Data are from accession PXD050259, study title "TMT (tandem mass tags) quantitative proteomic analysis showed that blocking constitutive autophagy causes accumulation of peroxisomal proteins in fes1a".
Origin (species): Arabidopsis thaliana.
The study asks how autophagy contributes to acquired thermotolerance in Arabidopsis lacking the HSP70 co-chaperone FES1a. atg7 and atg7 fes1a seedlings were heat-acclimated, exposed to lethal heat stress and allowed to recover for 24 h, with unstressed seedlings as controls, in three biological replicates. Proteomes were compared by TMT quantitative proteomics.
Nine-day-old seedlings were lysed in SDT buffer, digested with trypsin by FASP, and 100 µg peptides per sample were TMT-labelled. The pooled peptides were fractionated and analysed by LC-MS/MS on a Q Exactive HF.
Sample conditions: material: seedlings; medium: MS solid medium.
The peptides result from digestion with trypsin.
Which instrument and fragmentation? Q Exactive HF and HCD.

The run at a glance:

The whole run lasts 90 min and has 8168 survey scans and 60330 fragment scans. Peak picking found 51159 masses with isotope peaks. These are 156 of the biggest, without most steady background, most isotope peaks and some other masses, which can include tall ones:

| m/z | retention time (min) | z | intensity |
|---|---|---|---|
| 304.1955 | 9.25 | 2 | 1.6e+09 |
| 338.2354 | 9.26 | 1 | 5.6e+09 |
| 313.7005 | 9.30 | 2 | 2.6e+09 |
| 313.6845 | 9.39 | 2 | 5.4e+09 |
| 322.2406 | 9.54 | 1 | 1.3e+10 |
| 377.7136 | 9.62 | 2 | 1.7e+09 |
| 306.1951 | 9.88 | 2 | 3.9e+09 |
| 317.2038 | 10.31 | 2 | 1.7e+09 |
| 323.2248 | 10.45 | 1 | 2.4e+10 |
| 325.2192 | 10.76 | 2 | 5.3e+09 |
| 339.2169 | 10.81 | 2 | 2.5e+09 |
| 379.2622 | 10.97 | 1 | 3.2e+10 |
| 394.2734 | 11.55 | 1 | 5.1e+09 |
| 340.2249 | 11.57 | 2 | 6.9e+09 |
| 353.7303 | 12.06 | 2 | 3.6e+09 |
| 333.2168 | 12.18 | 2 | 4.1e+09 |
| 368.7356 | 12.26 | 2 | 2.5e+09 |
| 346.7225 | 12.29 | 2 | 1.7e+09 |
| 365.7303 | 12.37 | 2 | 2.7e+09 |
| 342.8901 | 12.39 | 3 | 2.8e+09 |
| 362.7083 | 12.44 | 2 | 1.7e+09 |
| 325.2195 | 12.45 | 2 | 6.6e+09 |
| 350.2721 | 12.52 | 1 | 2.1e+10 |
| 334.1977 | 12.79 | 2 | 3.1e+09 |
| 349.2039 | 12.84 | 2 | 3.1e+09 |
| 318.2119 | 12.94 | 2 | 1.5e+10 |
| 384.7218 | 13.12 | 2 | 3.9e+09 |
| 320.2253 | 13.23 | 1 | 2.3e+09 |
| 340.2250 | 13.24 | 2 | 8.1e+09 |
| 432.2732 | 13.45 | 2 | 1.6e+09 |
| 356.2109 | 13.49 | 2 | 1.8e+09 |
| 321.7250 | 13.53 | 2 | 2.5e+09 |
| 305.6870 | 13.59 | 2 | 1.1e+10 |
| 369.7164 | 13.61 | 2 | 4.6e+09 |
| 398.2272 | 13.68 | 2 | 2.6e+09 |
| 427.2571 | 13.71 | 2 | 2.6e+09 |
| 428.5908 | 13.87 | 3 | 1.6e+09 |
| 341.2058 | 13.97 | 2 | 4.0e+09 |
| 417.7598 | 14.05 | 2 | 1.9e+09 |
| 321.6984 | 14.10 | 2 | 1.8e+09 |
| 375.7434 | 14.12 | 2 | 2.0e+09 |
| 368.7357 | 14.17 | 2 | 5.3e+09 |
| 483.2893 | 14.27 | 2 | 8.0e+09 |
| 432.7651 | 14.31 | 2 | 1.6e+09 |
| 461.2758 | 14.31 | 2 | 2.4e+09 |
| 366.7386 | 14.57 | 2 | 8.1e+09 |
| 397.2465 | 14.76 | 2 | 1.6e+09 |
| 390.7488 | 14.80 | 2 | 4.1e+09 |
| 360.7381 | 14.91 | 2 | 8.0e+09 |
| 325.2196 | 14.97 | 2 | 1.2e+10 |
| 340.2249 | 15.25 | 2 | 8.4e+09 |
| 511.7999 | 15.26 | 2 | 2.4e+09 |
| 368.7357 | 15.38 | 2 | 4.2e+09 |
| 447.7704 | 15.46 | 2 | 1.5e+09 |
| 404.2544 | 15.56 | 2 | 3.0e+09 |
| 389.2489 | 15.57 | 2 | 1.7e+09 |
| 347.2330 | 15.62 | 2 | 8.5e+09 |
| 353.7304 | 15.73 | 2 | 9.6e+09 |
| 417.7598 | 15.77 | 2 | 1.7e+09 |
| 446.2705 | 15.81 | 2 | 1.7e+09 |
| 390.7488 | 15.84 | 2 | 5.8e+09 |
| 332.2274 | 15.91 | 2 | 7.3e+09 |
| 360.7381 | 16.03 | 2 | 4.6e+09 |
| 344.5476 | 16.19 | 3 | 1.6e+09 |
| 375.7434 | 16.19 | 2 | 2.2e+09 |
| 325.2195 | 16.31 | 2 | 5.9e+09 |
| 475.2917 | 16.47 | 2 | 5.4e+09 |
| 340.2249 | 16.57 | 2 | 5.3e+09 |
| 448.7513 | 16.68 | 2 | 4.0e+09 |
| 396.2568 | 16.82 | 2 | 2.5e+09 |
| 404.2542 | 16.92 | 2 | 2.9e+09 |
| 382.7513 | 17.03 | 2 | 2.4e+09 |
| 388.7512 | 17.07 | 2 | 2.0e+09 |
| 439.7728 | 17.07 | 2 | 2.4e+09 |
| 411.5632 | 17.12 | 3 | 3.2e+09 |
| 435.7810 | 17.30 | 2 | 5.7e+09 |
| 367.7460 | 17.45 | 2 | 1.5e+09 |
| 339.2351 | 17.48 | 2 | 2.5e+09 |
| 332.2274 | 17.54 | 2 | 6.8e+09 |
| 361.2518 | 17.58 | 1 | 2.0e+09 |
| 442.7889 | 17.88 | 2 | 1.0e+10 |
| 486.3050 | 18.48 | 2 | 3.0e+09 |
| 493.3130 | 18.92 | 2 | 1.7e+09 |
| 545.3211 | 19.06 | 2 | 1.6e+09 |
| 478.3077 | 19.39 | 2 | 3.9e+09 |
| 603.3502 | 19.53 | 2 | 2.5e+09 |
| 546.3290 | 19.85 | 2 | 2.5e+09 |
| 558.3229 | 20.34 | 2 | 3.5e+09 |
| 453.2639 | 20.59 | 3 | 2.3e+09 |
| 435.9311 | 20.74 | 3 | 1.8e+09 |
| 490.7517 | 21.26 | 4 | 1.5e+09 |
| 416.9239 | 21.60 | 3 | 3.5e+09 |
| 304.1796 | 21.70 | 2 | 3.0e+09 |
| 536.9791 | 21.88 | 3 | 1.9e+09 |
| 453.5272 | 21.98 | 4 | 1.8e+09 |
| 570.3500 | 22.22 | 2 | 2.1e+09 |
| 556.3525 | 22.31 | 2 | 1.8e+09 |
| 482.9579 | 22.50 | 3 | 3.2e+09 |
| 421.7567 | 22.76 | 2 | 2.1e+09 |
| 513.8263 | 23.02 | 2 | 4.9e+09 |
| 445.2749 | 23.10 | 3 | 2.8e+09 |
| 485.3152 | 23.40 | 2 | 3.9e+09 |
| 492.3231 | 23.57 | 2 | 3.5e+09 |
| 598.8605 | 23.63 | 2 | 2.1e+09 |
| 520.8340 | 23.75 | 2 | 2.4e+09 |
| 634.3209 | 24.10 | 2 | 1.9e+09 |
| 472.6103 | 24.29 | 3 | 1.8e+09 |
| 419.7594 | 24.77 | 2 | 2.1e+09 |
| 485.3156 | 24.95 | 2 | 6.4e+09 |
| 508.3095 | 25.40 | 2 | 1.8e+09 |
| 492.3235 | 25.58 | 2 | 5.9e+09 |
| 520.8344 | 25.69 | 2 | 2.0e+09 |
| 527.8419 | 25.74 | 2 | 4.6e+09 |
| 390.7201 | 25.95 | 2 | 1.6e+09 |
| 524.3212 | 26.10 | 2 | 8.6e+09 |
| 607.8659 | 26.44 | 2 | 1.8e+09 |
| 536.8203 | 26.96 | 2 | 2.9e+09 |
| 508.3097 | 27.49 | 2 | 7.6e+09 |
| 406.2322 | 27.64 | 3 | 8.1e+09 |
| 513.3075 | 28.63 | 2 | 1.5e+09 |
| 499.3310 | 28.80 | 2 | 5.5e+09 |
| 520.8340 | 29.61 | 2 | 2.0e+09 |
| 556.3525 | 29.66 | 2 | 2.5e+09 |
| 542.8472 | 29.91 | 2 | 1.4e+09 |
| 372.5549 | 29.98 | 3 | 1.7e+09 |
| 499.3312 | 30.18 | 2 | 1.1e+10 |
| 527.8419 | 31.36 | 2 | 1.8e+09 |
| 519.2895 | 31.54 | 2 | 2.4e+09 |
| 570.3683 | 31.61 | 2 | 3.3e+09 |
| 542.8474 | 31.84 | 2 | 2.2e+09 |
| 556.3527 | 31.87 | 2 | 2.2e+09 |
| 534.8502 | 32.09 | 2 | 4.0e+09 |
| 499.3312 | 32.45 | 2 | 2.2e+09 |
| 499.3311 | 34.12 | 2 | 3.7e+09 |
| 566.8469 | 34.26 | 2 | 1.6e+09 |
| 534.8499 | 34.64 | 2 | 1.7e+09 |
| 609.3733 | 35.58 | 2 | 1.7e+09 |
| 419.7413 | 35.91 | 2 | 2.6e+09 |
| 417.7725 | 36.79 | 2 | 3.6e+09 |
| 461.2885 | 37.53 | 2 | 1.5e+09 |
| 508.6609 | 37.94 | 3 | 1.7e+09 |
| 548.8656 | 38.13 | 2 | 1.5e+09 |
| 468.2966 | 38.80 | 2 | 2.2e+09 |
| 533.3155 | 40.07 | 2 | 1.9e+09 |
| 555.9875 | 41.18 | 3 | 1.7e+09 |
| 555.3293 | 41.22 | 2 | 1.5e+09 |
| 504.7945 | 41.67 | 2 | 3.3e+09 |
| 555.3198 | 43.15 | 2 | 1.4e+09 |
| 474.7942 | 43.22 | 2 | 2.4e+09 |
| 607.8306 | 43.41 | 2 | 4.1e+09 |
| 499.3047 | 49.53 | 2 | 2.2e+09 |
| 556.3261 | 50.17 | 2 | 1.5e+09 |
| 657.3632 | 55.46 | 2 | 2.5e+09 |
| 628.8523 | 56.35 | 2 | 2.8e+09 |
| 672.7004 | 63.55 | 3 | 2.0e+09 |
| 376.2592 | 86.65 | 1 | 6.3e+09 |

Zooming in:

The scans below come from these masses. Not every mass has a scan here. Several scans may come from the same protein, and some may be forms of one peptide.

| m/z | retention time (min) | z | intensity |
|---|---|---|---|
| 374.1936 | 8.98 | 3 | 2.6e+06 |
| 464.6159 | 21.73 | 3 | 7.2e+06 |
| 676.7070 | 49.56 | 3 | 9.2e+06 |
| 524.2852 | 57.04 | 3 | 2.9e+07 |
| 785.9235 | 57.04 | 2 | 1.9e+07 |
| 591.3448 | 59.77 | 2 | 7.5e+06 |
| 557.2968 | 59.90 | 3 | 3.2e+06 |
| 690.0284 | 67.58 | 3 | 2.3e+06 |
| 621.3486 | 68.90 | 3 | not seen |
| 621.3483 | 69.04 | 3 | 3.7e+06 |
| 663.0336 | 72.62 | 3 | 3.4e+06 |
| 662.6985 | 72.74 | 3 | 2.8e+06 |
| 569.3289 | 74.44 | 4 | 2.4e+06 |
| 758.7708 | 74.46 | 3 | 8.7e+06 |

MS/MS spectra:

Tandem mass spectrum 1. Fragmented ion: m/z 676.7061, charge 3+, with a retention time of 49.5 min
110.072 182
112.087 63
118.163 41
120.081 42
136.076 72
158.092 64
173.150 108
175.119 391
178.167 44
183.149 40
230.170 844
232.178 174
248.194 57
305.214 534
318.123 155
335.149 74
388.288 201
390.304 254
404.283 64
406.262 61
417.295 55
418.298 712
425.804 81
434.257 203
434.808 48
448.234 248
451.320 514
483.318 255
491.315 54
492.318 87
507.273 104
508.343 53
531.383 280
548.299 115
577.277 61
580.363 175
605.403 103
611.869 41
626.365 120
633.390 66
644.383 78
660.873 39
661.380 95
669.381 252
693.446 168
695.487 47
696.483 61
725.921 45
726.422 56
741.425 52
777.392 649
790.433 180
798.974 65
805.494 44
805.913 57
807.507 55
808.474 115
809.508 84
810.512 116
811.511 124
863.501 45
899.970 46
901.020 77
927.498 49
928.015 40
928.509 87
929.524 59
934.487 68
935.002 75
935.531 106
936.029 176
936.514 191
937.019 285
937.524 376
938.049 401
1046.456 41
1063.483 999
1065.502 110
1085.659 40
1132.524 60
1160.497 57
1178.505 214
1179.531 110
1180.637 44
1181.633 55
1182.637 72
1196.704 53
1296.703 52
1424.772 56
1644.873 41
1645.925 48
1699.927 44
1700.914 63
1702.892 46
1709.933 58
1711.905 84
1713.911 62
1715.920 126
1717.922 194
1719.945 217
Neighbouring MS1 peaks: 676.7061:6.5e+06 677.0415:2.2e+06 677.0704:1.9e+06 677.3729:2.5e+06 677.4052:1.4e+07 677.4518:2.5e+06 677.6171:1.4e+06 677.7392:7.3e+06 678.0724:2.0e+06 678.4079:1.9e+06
Peptide: (+304.21)-LK(+304.21)N(+0.98)GNDSLEIC(+57.02)R [99%]
Protein: hypothetical protein (AT9943_LOCUS7852, A0A7G2EEC1)
Fragment matches:
112.087: immonium R-NH3
158.092: y1-NH3
175.119: y1
305.214: whole tag
318.123: y2-NH3
335.149: y2
390.304: a1
417.295: b2-NH3^2
418.298: b1
425.804: b2^2
448.234: y3
483.318: b3^2
577.277: y4
626.365: b6^2
660.873: b7-H2O^2
726.422: b8^2
777.392: y6
805.913: y11^2
927.498: b11^2
1046.456: y9-NH3
1063.483: y9
1160.497: y10-H2O
1178.505: y10

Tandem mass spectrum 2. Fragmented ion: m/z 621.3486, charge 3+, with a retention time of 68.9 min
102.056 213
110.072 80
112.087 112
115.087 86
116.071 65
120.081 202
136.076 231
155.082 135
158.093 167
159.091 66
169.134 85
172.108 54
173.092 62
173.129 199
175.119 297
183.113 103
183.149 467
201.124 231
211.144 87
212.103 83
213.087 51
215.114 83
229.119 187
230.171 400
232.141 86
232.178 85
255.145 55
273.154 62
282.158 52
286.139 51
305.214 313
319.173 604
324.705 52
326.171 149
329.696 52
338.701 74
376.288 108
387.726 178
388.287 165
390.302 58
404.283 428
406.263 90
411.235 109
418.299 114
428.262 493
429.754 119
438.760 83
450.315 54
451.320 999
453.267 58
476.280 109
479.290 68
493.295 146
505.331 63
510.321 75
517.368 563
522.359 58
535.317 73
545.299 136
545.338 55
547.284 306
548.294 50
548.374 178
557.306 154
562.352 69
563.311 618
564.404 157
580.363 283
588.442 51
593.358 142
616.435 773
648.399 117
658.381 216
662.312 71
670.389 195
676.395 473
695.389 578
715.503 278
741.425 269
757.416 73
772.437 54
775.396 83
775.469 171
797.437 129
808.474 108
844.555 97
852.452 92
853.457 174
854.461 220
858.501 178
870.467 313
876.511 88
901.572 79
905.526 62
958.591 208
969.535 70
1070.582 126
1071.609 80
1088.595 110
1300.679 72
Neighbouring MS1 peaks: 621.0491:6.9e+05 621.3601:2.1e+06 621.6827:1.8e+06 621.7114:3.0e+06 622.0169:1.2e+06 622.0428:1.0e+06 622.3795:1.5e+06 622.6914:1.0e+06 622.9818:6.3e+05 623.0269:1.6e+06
Peptide: (+304.21)-TRPDLSILDLDSGR [99%]
Protein: Serine/threonine-protein kinase STN8, chloroplastic (STN8, Q9LZV4)
Fragment matches:
112.087: immonium R-NH3
158.093: y1-NH3
175.119: y1
215.114: y2-NH3
232.141: y2
305.214: whole tag
319.173: y3
387.726: b4^2
406.263: b1
535.317: b7-H2O^2
545.338: b2-NH3
547.284: y5
658.381: b9^2
662.312: y6
757.416: b4-NH3
772.437: b11^2
775.396: y7
870.467: y8-H2O
1070.582: y10-H2O
1088.595: y10
1300.679: y12

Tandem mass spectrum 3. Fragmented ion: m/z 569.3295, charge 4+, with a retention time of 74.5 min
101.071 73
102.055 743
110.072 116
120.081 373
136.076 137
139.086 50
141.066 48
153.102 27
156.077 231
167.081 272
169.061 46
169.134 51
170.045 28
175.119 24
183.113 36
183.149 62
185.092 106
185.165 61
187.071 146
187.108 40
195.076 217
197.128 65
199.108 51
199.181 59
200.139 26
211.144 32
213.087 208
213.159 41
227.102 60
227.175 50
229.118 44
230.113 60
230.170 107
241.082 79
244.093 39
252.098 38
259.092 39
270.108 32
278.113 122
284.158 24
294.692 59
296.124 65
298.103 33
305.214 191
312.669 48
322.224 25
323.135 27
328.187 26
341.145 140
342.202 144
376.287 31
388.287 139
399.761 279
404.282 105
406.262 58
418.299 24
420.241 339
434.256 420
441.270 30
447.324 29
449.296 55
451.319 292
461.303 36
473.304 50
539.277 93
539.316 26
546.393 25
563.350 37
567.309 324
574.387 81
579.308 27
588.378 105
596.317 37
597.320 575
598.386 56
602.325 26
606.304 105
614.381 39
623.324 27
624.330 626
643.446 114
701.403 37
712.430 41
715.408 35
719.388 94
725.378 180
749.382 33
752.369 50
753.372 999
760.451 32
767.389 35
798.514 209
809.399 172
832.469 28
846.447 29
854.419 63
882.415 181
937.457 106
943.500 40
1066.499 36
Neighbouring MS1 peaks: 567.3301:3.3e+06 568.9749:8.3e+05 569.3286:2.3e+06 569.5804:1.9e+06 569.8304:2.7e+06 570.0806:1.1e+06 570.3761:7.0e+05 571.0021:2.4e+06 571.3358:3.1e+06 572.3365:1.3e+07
Peptide: (+304.21)-EYPDQVILDVPLK(+304.21)H [99%]
Protein: Probable sarcosine oxidase (At2g24580, Q9SJA7)
Fragment matches:
101.071: immonium Q
102.055: immonium E
110.072: immonium H
136.076: immonium Y
156.077: y1
294.692: y2^2
305.214: whole tag
328.187: internal-LDV
341.145: internal-PDQ
342.202: internal-ILD
399.761: y4^2
406.262: a1
434.256: b1
441.270: internal-VILD
449.296: y5^2
563.350: y7^2
579.308: b2-H2O
588.378: y2
597.320: b2
643.446: internal-PLK(+304.21)
798.514: y4
809.399: b4
937.457: b5

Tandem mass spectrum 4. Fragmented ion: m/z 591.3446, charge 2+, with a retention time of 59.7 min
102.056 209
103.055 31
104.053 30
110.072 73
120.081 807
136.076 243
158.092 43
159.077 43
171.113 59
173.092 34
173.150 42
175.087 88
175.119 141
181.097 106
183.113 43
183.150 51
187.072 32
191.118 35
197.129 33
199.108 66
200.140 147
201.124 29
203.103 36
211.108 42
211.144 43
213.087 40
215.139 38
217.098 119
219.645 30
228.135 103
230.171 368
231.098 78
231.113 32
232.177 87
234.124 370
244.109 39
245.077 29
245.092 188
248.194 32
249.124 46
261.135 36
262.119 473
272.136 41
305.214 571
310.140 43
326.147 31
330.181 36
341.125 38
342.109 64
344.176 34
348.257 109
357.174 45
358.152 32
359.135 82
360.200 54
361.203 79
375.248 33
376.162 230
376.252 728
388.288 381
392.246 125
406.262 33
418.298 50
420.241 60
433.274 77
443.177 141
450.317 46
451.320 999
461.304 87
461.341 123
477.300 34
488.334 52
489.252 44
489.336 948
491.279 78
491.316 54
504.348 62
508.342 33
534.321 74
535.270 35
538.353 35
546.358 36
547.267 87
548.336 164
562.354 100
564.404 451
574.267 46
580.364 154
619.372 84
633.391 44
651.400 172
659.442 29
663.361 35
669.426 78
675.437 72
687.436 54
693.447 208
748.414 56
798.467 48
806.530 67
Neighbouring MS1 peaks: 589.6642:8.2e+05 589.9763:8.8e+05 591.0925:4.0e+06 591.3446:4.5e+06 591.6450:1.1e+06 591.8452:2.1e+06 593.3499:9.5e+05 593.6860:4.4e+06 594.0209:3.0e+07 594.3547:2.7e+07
Peptide: NFNLEIK(+304.21) [99%]
Protein: Serine/threonine-protein kinase STN8, chloroplastic (STN8, Q9LZV4)
Fragment matches:
102.056: immonium E
120.081: immonium F
234.124: a2
244.109: b2-H2O
245.092: b2-NH3
262.119: b2
305.214: whole tag
357.174: internal-NLE
358.152: b3-H2O
359.135: b3-NH3
376.162: b3
451.320: y1
534.321: y6^2
564.404: y2
675.437: y3-H2O
693.447: y3
806.530: y4

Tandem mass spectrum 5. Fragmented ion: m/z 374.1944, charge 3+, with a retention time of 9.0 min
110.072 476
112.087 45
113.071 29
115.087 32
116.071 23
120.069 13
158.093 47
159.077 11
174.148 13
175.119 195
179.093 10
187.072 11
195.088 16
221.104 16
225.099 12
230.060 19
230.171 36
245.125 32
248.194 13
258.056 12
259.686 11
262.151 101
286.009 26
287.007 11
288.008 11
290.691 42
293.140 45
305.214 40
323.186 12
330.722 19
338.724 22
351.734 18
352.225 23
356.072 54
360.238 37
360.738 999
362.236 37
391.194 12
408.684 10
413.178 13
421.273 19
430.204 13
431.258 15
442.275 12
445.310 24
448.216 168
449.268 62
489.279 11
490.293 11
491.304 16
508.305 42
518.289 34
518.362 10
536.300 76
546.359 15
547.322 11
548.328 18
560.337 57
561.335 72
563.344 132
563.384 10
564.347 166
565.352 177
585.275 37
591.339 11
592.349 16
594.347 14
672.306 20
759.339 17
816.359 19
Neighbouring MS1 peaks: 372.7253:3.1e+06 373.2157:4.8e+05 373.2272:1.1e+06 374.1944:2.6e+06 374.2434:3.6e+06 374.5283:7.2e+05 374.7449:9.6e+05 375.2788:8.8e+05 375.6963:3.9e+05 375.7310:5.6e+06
Peptide: (+304.21)-GSSHGESR [99%]
Protein: Probable sarcosine oxidase (At2g24580, Q9SJA7)
Fragment matches:
110.072: immonium H
112.087: immonium R-NH3
158.093: y1-NH3
175.119: y1
245.125: y2-NH3
262.151: y2
293.140: y5^2
305.214: whole tag
362.236: b1
391.194: y3
421.273: a2
430.204: y4-H2O
431.258: b2-H2O
448.216: y4
449.268: b2
508.305: a3
518.289: b3-H2O
536.300: b3
585.275: y5
672.306: y6
759.339: y7

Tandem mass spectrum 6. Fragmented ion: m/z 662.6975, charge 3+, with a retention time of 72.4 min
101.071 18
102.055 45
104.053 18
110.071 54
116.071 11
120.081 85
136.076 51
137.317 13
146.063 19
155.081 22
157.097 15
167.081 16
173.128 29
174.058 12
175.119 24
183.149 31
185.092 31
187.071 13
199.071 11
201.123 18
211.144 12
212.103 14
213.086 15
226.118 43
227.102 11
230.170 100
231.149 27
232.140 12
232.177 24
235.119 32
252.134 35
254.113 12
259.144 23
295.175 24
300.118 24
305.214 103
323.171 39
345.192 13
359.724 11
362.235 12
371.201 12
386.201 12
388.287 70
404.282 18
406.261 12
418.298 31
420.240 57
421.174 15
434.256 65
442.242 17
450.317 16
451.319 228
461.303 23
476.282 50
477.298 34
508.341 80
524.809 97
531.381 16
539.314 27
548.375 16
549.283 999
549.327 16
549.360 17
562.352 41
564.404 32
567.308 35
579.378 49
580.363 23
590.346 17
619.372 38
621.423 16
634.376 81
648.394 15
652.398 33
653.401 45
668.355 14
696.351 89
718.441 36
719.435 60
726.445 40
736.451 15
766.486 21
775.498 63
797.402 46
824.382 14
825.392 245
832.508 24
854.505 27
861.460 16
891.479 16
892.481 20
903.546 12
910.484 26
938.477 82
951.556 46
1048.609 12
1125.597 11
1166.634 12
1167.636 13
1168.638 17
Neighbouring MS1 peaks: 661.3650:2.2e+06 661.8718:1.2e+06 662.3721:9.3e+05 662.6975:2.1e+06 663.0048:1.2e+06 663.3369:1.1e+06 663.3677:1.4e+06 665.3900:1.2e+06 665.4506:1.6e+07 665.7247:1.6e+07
Peptide: (+304.21)-DFEELPPGAFQK(+304.21) [99%]
Protein: Transportin MOS14 (MOS14, Q8GUL2)
Fragment matches:
101.071: immonium Q
102.055: immonium E
120.081: immonium F
226.118: internal-PGA
252.134: internal-PPG
305.214: whole tag
323.171: internal-PPGA
420.240: b1
451.319: y1
476.282: y6^2
524.809: y7^2
539.314: a2
562.352: y2-NH3
567.308: b2
579.378: y2
668.355: a3
696.351: b3
726.445: y3
797.402: a4
825.392: b4
854.505: y5
910.484: a5
938.477: b5
951.556: y6
1048.609: y7

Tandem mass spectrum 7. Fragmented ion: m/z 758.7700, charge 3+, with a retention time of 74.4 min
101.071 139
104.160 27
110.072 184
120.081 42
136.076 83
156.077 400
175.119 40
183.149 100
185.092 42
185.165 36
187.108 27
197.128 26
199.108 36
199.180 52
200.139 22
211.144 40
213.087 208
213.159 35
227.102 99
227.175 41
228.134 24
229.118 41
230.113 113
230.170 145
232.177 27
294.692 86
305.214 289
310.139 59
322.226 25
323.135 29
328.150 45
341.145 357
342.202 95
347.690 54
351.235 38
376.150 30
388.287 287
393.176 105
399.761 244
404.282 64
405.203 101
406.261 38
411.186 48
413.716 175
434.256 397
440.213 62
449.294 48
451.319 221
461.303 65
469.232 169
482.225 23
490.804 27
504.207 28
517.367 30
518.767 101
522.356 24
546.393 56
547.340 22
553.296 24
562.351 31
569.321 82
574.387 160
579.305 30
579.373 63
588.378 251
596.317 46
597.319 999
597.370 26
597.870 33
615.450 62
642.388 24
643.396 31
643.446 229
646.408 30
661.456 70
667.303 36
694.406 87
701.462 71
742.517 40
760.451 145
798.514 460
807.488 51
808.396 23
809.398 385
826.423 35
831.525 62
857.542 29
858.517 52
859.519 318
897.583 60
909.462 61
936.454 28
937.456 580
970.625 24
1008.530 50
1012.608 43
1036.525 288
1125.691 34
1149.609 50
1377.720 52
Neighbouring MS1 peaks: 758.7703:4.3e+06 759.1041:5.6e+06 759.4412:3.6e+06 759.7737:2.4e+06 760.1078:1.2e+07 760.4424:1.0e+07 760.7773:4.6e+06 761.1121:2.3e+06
Same neutral mass as scan 3, in a different charge state and at about the same time. The peaks in common include scan 3's b4, b5, y1, y2, y2^2, y4, y4^2 and y5^2.
Peptide: (+304.21)-EYPDQVILDVPLK(+304.21)H [99%]
Protein: Probable sarcosine oxidase (At2g24580, Q9SJA7)
Fragment matches:
101.071: immonium Q
110.072: immonium H
136.076: immonium Y
156.077: y1
183.149: internal-PL-CO
185.092: internal-PD-CO
185.165: internal-VI-CO
197.128: internal-VP
199.180: internal-IL-CO
200.139: internal-QV-CO
211.144: internal-PL
213.087: internal-PD
213.159: internal-VI
227.175: internal-IL
228.134: internal-QV
229.118: internal-LD
294.692: y2^2
305.214: whole tag
341.145: internal-PDQ
342.202: internal-ILD
351.235: y3^2
376.150: internal-YPD
399.761: y4^2
406.261: a1
434.256: b1
440.213: internal-PDQV
449.294: y5^2
504.207: internal-YPDQ
546.393: internal-LK(+304.21)
553.296: internal-PDQVI
569.321: a2
579.305: b2-H2O
588.378: y2
597.319: b2
643.446: internal-PLK(+304.21)
701.462: y3
742.517: internal-VPLK(+304.21)
798.514: y4
809.398: b4
897.583: y5
909.462: a5
937.456: b5
1008.530: a6
1012.608: y6
1036.525: b6
1125.691: y7
1149.609: b7
1377.720: b9

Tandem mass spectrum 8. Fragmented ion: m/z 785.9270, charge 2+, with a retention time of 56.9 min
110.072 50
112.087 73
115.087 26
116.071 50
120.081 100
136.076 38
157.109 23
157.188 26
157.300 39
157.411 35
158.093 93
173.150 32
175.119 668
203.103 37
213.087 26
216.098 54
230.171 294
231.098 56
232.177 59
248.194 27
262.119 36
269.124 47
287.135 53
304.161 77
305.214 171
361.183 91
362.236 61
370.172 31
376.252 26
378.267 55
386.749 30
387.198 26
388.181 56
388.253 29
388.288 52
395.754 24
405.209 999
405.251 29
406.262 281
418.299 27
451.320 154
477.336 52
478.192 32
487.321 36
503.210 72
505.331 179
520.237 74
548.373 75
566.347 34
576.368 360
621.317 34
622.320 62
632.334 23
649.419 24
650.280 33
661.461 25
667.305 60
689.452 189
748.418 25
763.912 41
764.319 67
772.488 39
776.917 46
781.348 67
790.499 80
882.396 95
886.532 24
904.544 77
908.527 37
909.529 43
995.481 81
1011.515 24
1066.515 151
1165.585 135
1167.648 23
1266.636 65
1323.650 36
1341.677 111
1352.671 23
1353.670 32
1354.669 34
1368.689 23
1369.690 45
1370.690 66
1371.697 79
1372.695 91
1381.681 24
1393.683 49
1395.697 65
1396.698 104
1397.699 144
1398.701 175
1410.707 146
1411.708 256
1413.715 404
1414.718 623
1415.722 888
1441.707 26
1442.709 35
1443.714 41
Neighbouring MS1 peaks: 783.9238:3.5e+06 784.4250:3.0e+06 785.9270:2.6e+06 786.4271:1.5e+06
Peptide: (+304.21)-TVALTNFDTER [99%]
Protein: hypothetical protein (AT9943_LOCUS7852, A0A7G2EEC1)
Fragment matches:
112.087: immonium R-NH3
120.081: immonium F
157.109: y1-H2O
158.093: y1-NH3
175.119: y1
203.103: internal-TE-CO
213.087: internal-TE-H2O
216.098: internal-TN
231.098: internal-TE
262.119: internal-NF
287.135: y2-NH3
304.161: y2
305.214: whole tag
378.267: a1
387.198: y3-H2O
388.181: y3-NH3
405.209: y3
406.262: b1
477.336: a2
478.192: internal-TNFD
487.321: b2-H2O
503.210: y4-NH3
505.331: b2
520.237: y4
548.373: a3
576.368: b3
650.280: y5-NH3
661.461: a4
667.305: y5
689.452: b4
764.319: y6-NH3
772.488: b5-H2O
776.917: p-H2O^2
781.348: y6
790.499: b5
882.396: y7
886.532: b6-H2O
904.544: b6
995.481: y8
1066.515: y9
1165.585: y10

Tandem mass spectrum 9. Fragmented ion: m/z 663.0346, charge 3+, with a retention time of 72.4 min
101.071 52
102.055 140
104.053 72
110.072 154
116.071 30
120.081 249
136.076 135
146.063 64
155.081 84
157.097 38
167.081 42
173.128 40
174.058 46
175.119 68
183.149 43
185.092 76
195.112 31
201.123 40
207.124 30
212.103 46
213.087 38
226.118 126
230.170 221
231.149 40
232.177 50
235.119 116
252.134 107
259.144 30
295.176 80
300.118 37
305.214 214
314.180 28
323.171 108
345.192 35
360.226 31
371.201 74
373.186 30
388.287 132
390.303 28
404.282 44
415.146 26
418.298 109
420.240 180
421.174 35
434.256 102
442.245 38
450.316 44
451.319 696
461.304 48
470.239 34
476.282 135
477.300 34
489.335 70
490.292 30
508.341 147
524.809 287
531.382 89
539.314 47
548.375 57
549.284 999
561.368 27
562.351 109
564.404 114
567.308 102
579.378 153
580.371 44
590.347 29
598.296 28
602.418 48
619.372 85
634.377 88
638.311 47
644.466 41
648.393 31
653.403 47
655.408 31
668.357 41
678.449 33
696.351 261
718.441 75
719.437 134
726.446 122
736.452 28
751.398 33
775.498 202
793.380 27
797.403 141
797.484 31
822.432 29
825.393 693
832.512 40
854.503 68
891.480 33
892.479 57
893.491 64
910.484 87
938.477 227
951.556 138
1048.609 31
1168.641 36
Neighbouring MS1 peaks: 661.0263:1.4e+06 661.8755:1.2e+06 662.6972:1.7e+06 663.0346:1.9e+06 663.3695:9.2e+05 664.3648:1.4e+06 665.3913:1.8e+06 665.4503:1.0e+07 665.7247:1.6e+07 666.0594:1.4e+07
Peptide: (+304.21)-DFEELPPGAFQK(+304.21) isolated at M+1 [99%]
Protein: Transportin MOS14 (MOS14, Q8GUL2)
Fragment matches:
101.071: immonium Q
102.055: immonium E
120.081: immonium F
226.118: internal-PGA
252.134: internal-PPG
305.214: whole tag
323.171: internal-PPGA
373.186: internal-PGAF
420.240: b1
451.319: y1
470.239: internal-PPGAF
476.282: y6^2
524.809: y7^2
539.314: a2
561.368: y2-H2O
562.351: y2-NH3
567.308: b2
579.378: y2
598.296: internal-PPGAFQ
668.357: a3
696.351: b3
726.446: y3
797.403: a4
797.484: y4
825.393: b4
854.503: y5
910.484: a5
938.477: b5
951.556: y6
1048.609: y7

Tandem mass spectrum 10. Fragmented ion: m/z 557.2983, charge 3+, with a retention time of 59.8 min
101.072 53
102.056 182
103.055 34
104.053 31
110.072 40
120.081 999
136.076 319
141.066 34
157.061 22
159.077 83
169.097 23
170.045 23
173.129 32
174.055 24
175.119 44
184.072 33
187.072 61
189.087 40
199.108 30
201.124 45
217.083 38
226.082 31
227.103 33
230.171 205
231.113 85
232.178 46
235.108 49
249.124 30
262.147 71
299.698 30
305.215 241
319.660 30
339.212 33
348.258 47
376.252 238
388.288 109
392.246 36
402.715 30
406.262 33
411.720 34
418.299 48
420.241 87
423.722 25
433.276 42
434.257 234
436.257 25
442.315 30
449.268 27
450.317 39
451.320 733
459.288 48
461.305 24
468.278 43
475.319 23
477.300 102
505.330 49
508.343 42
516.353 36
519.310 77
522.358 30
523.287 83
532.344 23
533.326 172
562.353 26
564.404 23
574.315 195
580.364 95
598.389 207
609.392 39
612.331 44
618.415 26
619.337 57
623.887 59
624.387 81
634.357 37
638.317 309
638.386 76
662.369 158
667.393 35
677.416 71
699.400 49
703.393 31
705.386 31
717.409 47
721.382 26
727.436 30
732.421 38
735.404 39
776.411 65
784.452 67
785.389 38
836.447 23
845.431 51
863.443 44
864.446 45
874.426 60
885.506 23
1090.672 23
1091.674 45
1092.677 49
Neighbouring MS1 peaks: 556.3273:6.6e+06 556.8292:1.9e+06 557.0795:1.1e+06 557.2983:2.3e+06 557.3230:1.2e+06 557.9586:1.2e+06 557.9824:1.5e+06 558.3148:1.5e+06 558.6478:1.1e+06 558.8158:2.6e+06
Peptide: (+304.21)-AM(+15.99)DFTGEFK(+304.21) [99%]
Protein: Serine/threonine-protein kinase STN8, chloroplastic (STN8, Q9LZV4)
Fragment matches:
102.056: immonium E
104.053: immonium M
120.081: immonium F
299.698: y2^2
305.215: whole tag
348.258: a1
376.252: b1
451.320: y1
459.288: b2-CH4SO
523.287: b2
574.315: b3-CH4SO
598.389: y2
638.317: b3
721.382: b4-CH4SO
727.436: y3
784.452: y4
785.389: b4
885.506: y5

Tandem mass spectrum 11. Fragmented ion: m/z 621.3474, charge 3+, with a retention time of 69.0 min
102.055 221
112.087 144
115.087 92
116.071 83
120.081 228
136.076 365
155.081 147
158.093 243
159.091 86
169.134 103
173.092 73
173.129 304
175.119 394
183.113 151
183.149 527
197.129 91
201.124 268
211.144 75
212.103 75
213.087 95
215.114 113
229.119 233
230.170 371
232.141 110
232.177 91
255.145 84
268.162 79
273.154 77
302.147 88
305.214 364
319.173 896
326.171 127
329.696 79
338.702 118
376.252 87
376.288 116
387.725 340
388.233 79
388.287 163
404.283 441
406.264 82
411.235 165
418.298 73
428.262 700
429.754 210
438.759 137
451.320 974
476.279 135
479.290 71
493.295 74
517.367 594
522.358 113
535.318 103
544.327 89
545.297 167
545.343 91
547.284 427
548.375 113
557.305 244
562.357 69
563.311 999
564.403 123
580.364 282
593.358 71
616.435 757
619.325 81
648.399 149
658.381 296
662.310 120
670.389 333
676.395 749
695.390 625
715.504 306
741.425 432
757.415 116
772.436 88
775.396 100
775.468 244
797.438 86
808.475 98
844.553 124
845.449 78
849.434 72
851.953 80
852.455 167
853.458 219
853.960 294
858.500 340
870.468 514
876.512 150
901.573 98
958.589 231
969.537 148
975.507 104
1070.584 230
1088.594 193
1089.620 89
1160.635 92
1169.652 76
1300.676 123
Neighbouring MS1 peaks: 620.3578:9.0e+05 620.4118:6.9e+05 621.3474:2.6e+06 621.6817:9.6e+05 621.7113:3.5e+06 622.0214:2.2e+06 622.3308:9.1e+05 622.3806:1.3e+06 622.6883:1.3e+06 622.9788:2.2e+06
Same precursor as scan 2 and at about the same time. The peaks in common include that scan's y1, y2, y3, y5, y6, y7, y10 and y12.
Peptide: (+304.21)-TRPDLSILDLDSGR [99%]
Protein: Serine/threonine-protein kinase STN8, chloroplastic (STN8, Q9LZV4)
Fragment matches:
112.087: immonium R-NH3
158.093: y1-NH3
175.119: y1
215.114: y2-NH3
232.141: y2
302.147: y3-NH3
305.214: whole tag
319.173: y3
326.171: internal-PDL
387.725: b4^2
406.264: b1
535.318: b7-H2O^2
544.327: b7^2
545.343: b2-NH3
547.284: y5
658.381: b9^2
662.310: y6
757.415: b4-NH3
772.436: b11^2
775.396: y7
870.468: y8-H2O
975.507: y9
1070.584: y10-H2O
1088.594: y10
1300.676: y12

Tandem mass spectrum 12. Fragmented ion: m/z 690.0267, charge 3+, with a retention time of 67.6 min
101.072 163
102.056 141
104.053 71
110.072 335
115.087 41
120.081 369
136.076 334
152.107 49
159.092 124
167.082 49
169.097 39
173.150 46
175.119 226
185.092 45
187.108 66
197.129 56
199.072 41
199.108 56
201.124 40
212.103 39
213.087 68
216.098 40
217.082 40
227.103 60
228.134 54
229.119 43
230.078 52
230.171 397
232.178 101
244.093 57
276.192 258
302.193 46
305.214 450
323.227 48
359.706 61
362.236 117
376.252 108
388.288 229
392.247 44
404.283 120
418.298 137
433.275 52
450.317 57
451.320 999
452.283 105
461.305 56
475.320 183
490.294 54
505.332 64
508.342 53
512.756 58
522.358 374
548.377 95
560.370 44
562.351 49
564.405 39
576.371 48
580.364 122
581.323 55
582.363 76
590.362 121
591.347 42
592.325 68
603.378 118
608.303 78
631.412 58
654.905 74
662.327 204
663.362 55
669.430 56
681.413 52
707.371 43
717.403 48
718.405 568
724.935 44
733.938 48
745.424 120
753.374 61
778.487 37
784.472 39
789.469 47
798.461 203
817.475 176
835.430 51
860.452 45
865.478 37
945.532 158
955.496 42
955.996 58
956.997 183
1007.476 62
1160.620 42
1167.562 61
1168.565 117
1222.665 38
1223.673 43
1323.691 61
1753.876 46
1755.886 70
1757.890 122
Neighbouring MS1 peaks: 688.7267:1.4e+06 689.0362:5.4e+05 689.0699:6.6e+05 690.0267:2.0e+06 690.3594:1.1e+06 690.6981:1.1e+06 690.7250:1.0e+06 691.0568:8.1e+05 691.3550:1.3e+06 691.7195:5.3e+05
Peptide: (+304.21)-FEGDRDLADYMK(+304.21) [95%]
Protein: Serine/threonine-protein kinase STN8, chloroplastic (STN8, Q9LZV4)
Fragment matches:
102.056: immonium E
104.053: immonium M
120.081: immonium F
136.076: immonium Y
305.214: whole tag
451.320: y1
452.283: b1
512.756: b6^2
581.323: b2
582.363: y2
662.327: b9^2
745.424: y3
753.374: b4
860.452: y4
1007.476: b6-NH3

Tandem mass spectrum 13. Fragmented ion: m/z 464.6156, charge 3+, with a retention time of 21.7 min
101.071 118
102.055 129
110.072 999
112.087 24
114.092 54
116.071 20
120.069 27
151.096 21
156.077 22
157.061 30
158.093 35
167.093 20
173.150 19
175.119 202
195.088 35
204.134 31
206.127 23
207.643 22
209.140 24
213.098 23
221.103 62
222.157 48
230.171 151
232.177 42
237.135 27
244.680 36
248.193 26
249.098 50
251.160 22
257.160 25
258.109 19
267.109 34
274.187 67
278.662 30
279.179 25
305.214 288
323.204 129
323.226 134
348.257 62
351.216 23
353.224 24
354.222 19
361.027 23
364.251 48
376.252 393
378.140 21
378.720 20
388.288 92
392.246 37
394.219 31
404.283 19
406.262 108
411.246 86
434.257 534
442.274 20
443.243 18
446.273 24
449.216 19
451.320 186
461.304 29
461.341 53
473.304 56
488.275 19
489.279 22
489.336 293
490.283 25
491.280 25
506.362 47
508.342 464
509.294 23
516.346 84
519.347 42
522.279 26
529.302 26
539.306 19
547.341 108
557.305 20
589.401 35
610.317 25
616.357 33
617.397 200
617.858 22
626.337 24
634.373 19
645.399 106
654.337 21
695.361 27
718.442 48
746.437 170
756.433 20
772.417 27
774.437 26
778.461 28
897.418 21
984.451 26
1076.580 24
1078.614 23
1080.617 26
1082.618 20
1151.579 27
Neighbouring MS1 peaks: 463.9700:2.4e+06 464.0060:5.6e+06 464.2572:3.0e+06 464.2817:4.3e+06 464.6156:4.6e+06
Peptide: (+304.21)-AIQEHGK(+304.21) isolated at M+1 [99%]
Protein: Syntaxin-related protein KNOLLE (KN, Q42374)
Fragment matches:
101.071: immonium Q
102.055: immonium E
110.072: immonium H
167.093: internal-HG-CO
195.088: internal-HG
249.098: internal-EH-H2O
258.109: internal-QE
267.109: internal-EH
305.214: whole tag
323.204: y3^2
348.257: a1
376.252: b1
378.720: y4-H2O^2
443.243: y5-NH3^2
451.320: y1
461.341: a2
489.336: b2
508.342: y2
589.401: a3
617.397: b3
645.399: y3
718.442: a4
746.437: b4
756.433: y4-H2O
774.437: y4

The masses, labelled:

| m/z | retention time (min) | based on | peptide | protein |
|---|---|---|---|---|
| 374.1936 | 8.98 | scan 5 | (+304.21)-GSSHGESR | At2g24580 |
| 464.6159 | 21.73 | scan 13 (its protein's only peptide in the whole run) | (+304.21)-AIQEHGK(+304.21) isolated at M+1 | KN (rests on one peptide) |
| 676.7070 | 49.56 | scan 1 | (+304.21)-LK(+304.21)N(+0.98)GNDSLEIC(+57.02)R | hypothetical protein (A0A7G2EEC1) |
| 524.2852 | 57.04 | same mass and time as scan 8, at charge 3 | (+304.21)-TVALTNFDTER | hypothetical protein (A0A7G2EEC1) |
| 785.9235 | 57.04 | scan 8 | (+304.21)-TVALTNFDTER | hypothetical protein (A0A7G2EEC1) |
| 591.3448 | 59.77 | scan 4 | NFNLEIK(+304.21) | STN8 |
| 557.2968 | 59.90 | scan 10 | (+304.21)-AM(+15.99)DFTGEFK(+304.21) | STN8 |
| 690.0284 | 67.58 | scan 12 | (+304.21)-FEGDRDLADYMK(+304.21) | STN8 |
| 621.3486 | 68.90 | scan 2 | (+304.21)-TRPDLSILDLDSGR | STN8 |
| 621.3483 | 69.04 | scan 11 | (+304.21)-TRPDLSILDLDSGR | STN8 |
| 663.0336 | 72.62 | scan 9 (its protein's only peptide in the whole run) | (+304.21)-DFEELPPGAFQK(+304.21) isolated at M+1 | MOS14 (rests on one peptide) |
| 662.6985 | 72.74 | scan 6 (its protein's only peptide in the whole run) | (+304.21)-DFEELPPGAFQK(+304.21) | MOS14 (rests on one peptide) |
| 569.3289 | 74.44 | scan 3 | (+304.21)-EYPDQVILDVPLK(+304.21)H | At2g24580 |
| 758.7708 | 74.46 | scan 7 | (+304.21)-EYPDQVILDVPLK(+304.21)H | At2g24580 |

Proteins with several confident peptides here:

- Scans 1 and 8: 2 peptides of hypothetical protein (AT9943_LOCUS7852, A0A7G2EEC1). These scans cover residues 49-60 and 194-204 of its 2252 residues.
- Scans 2, 4, 10, 11 and 12: 4 peptides of Serine/threonine-protein kinase STN8, chloroplastic (STN8, Q9LZV4). These scans cover residues 172-180, 244-255, 412-418 and 433-446 of its 495 residues.
- Scans 3, 5 and 7: 2 peptides of Probable sarcosine oxidase (At2g24580, Q9SJA7). These scans cover residues 47-54 and 403-416 of its 416 residues.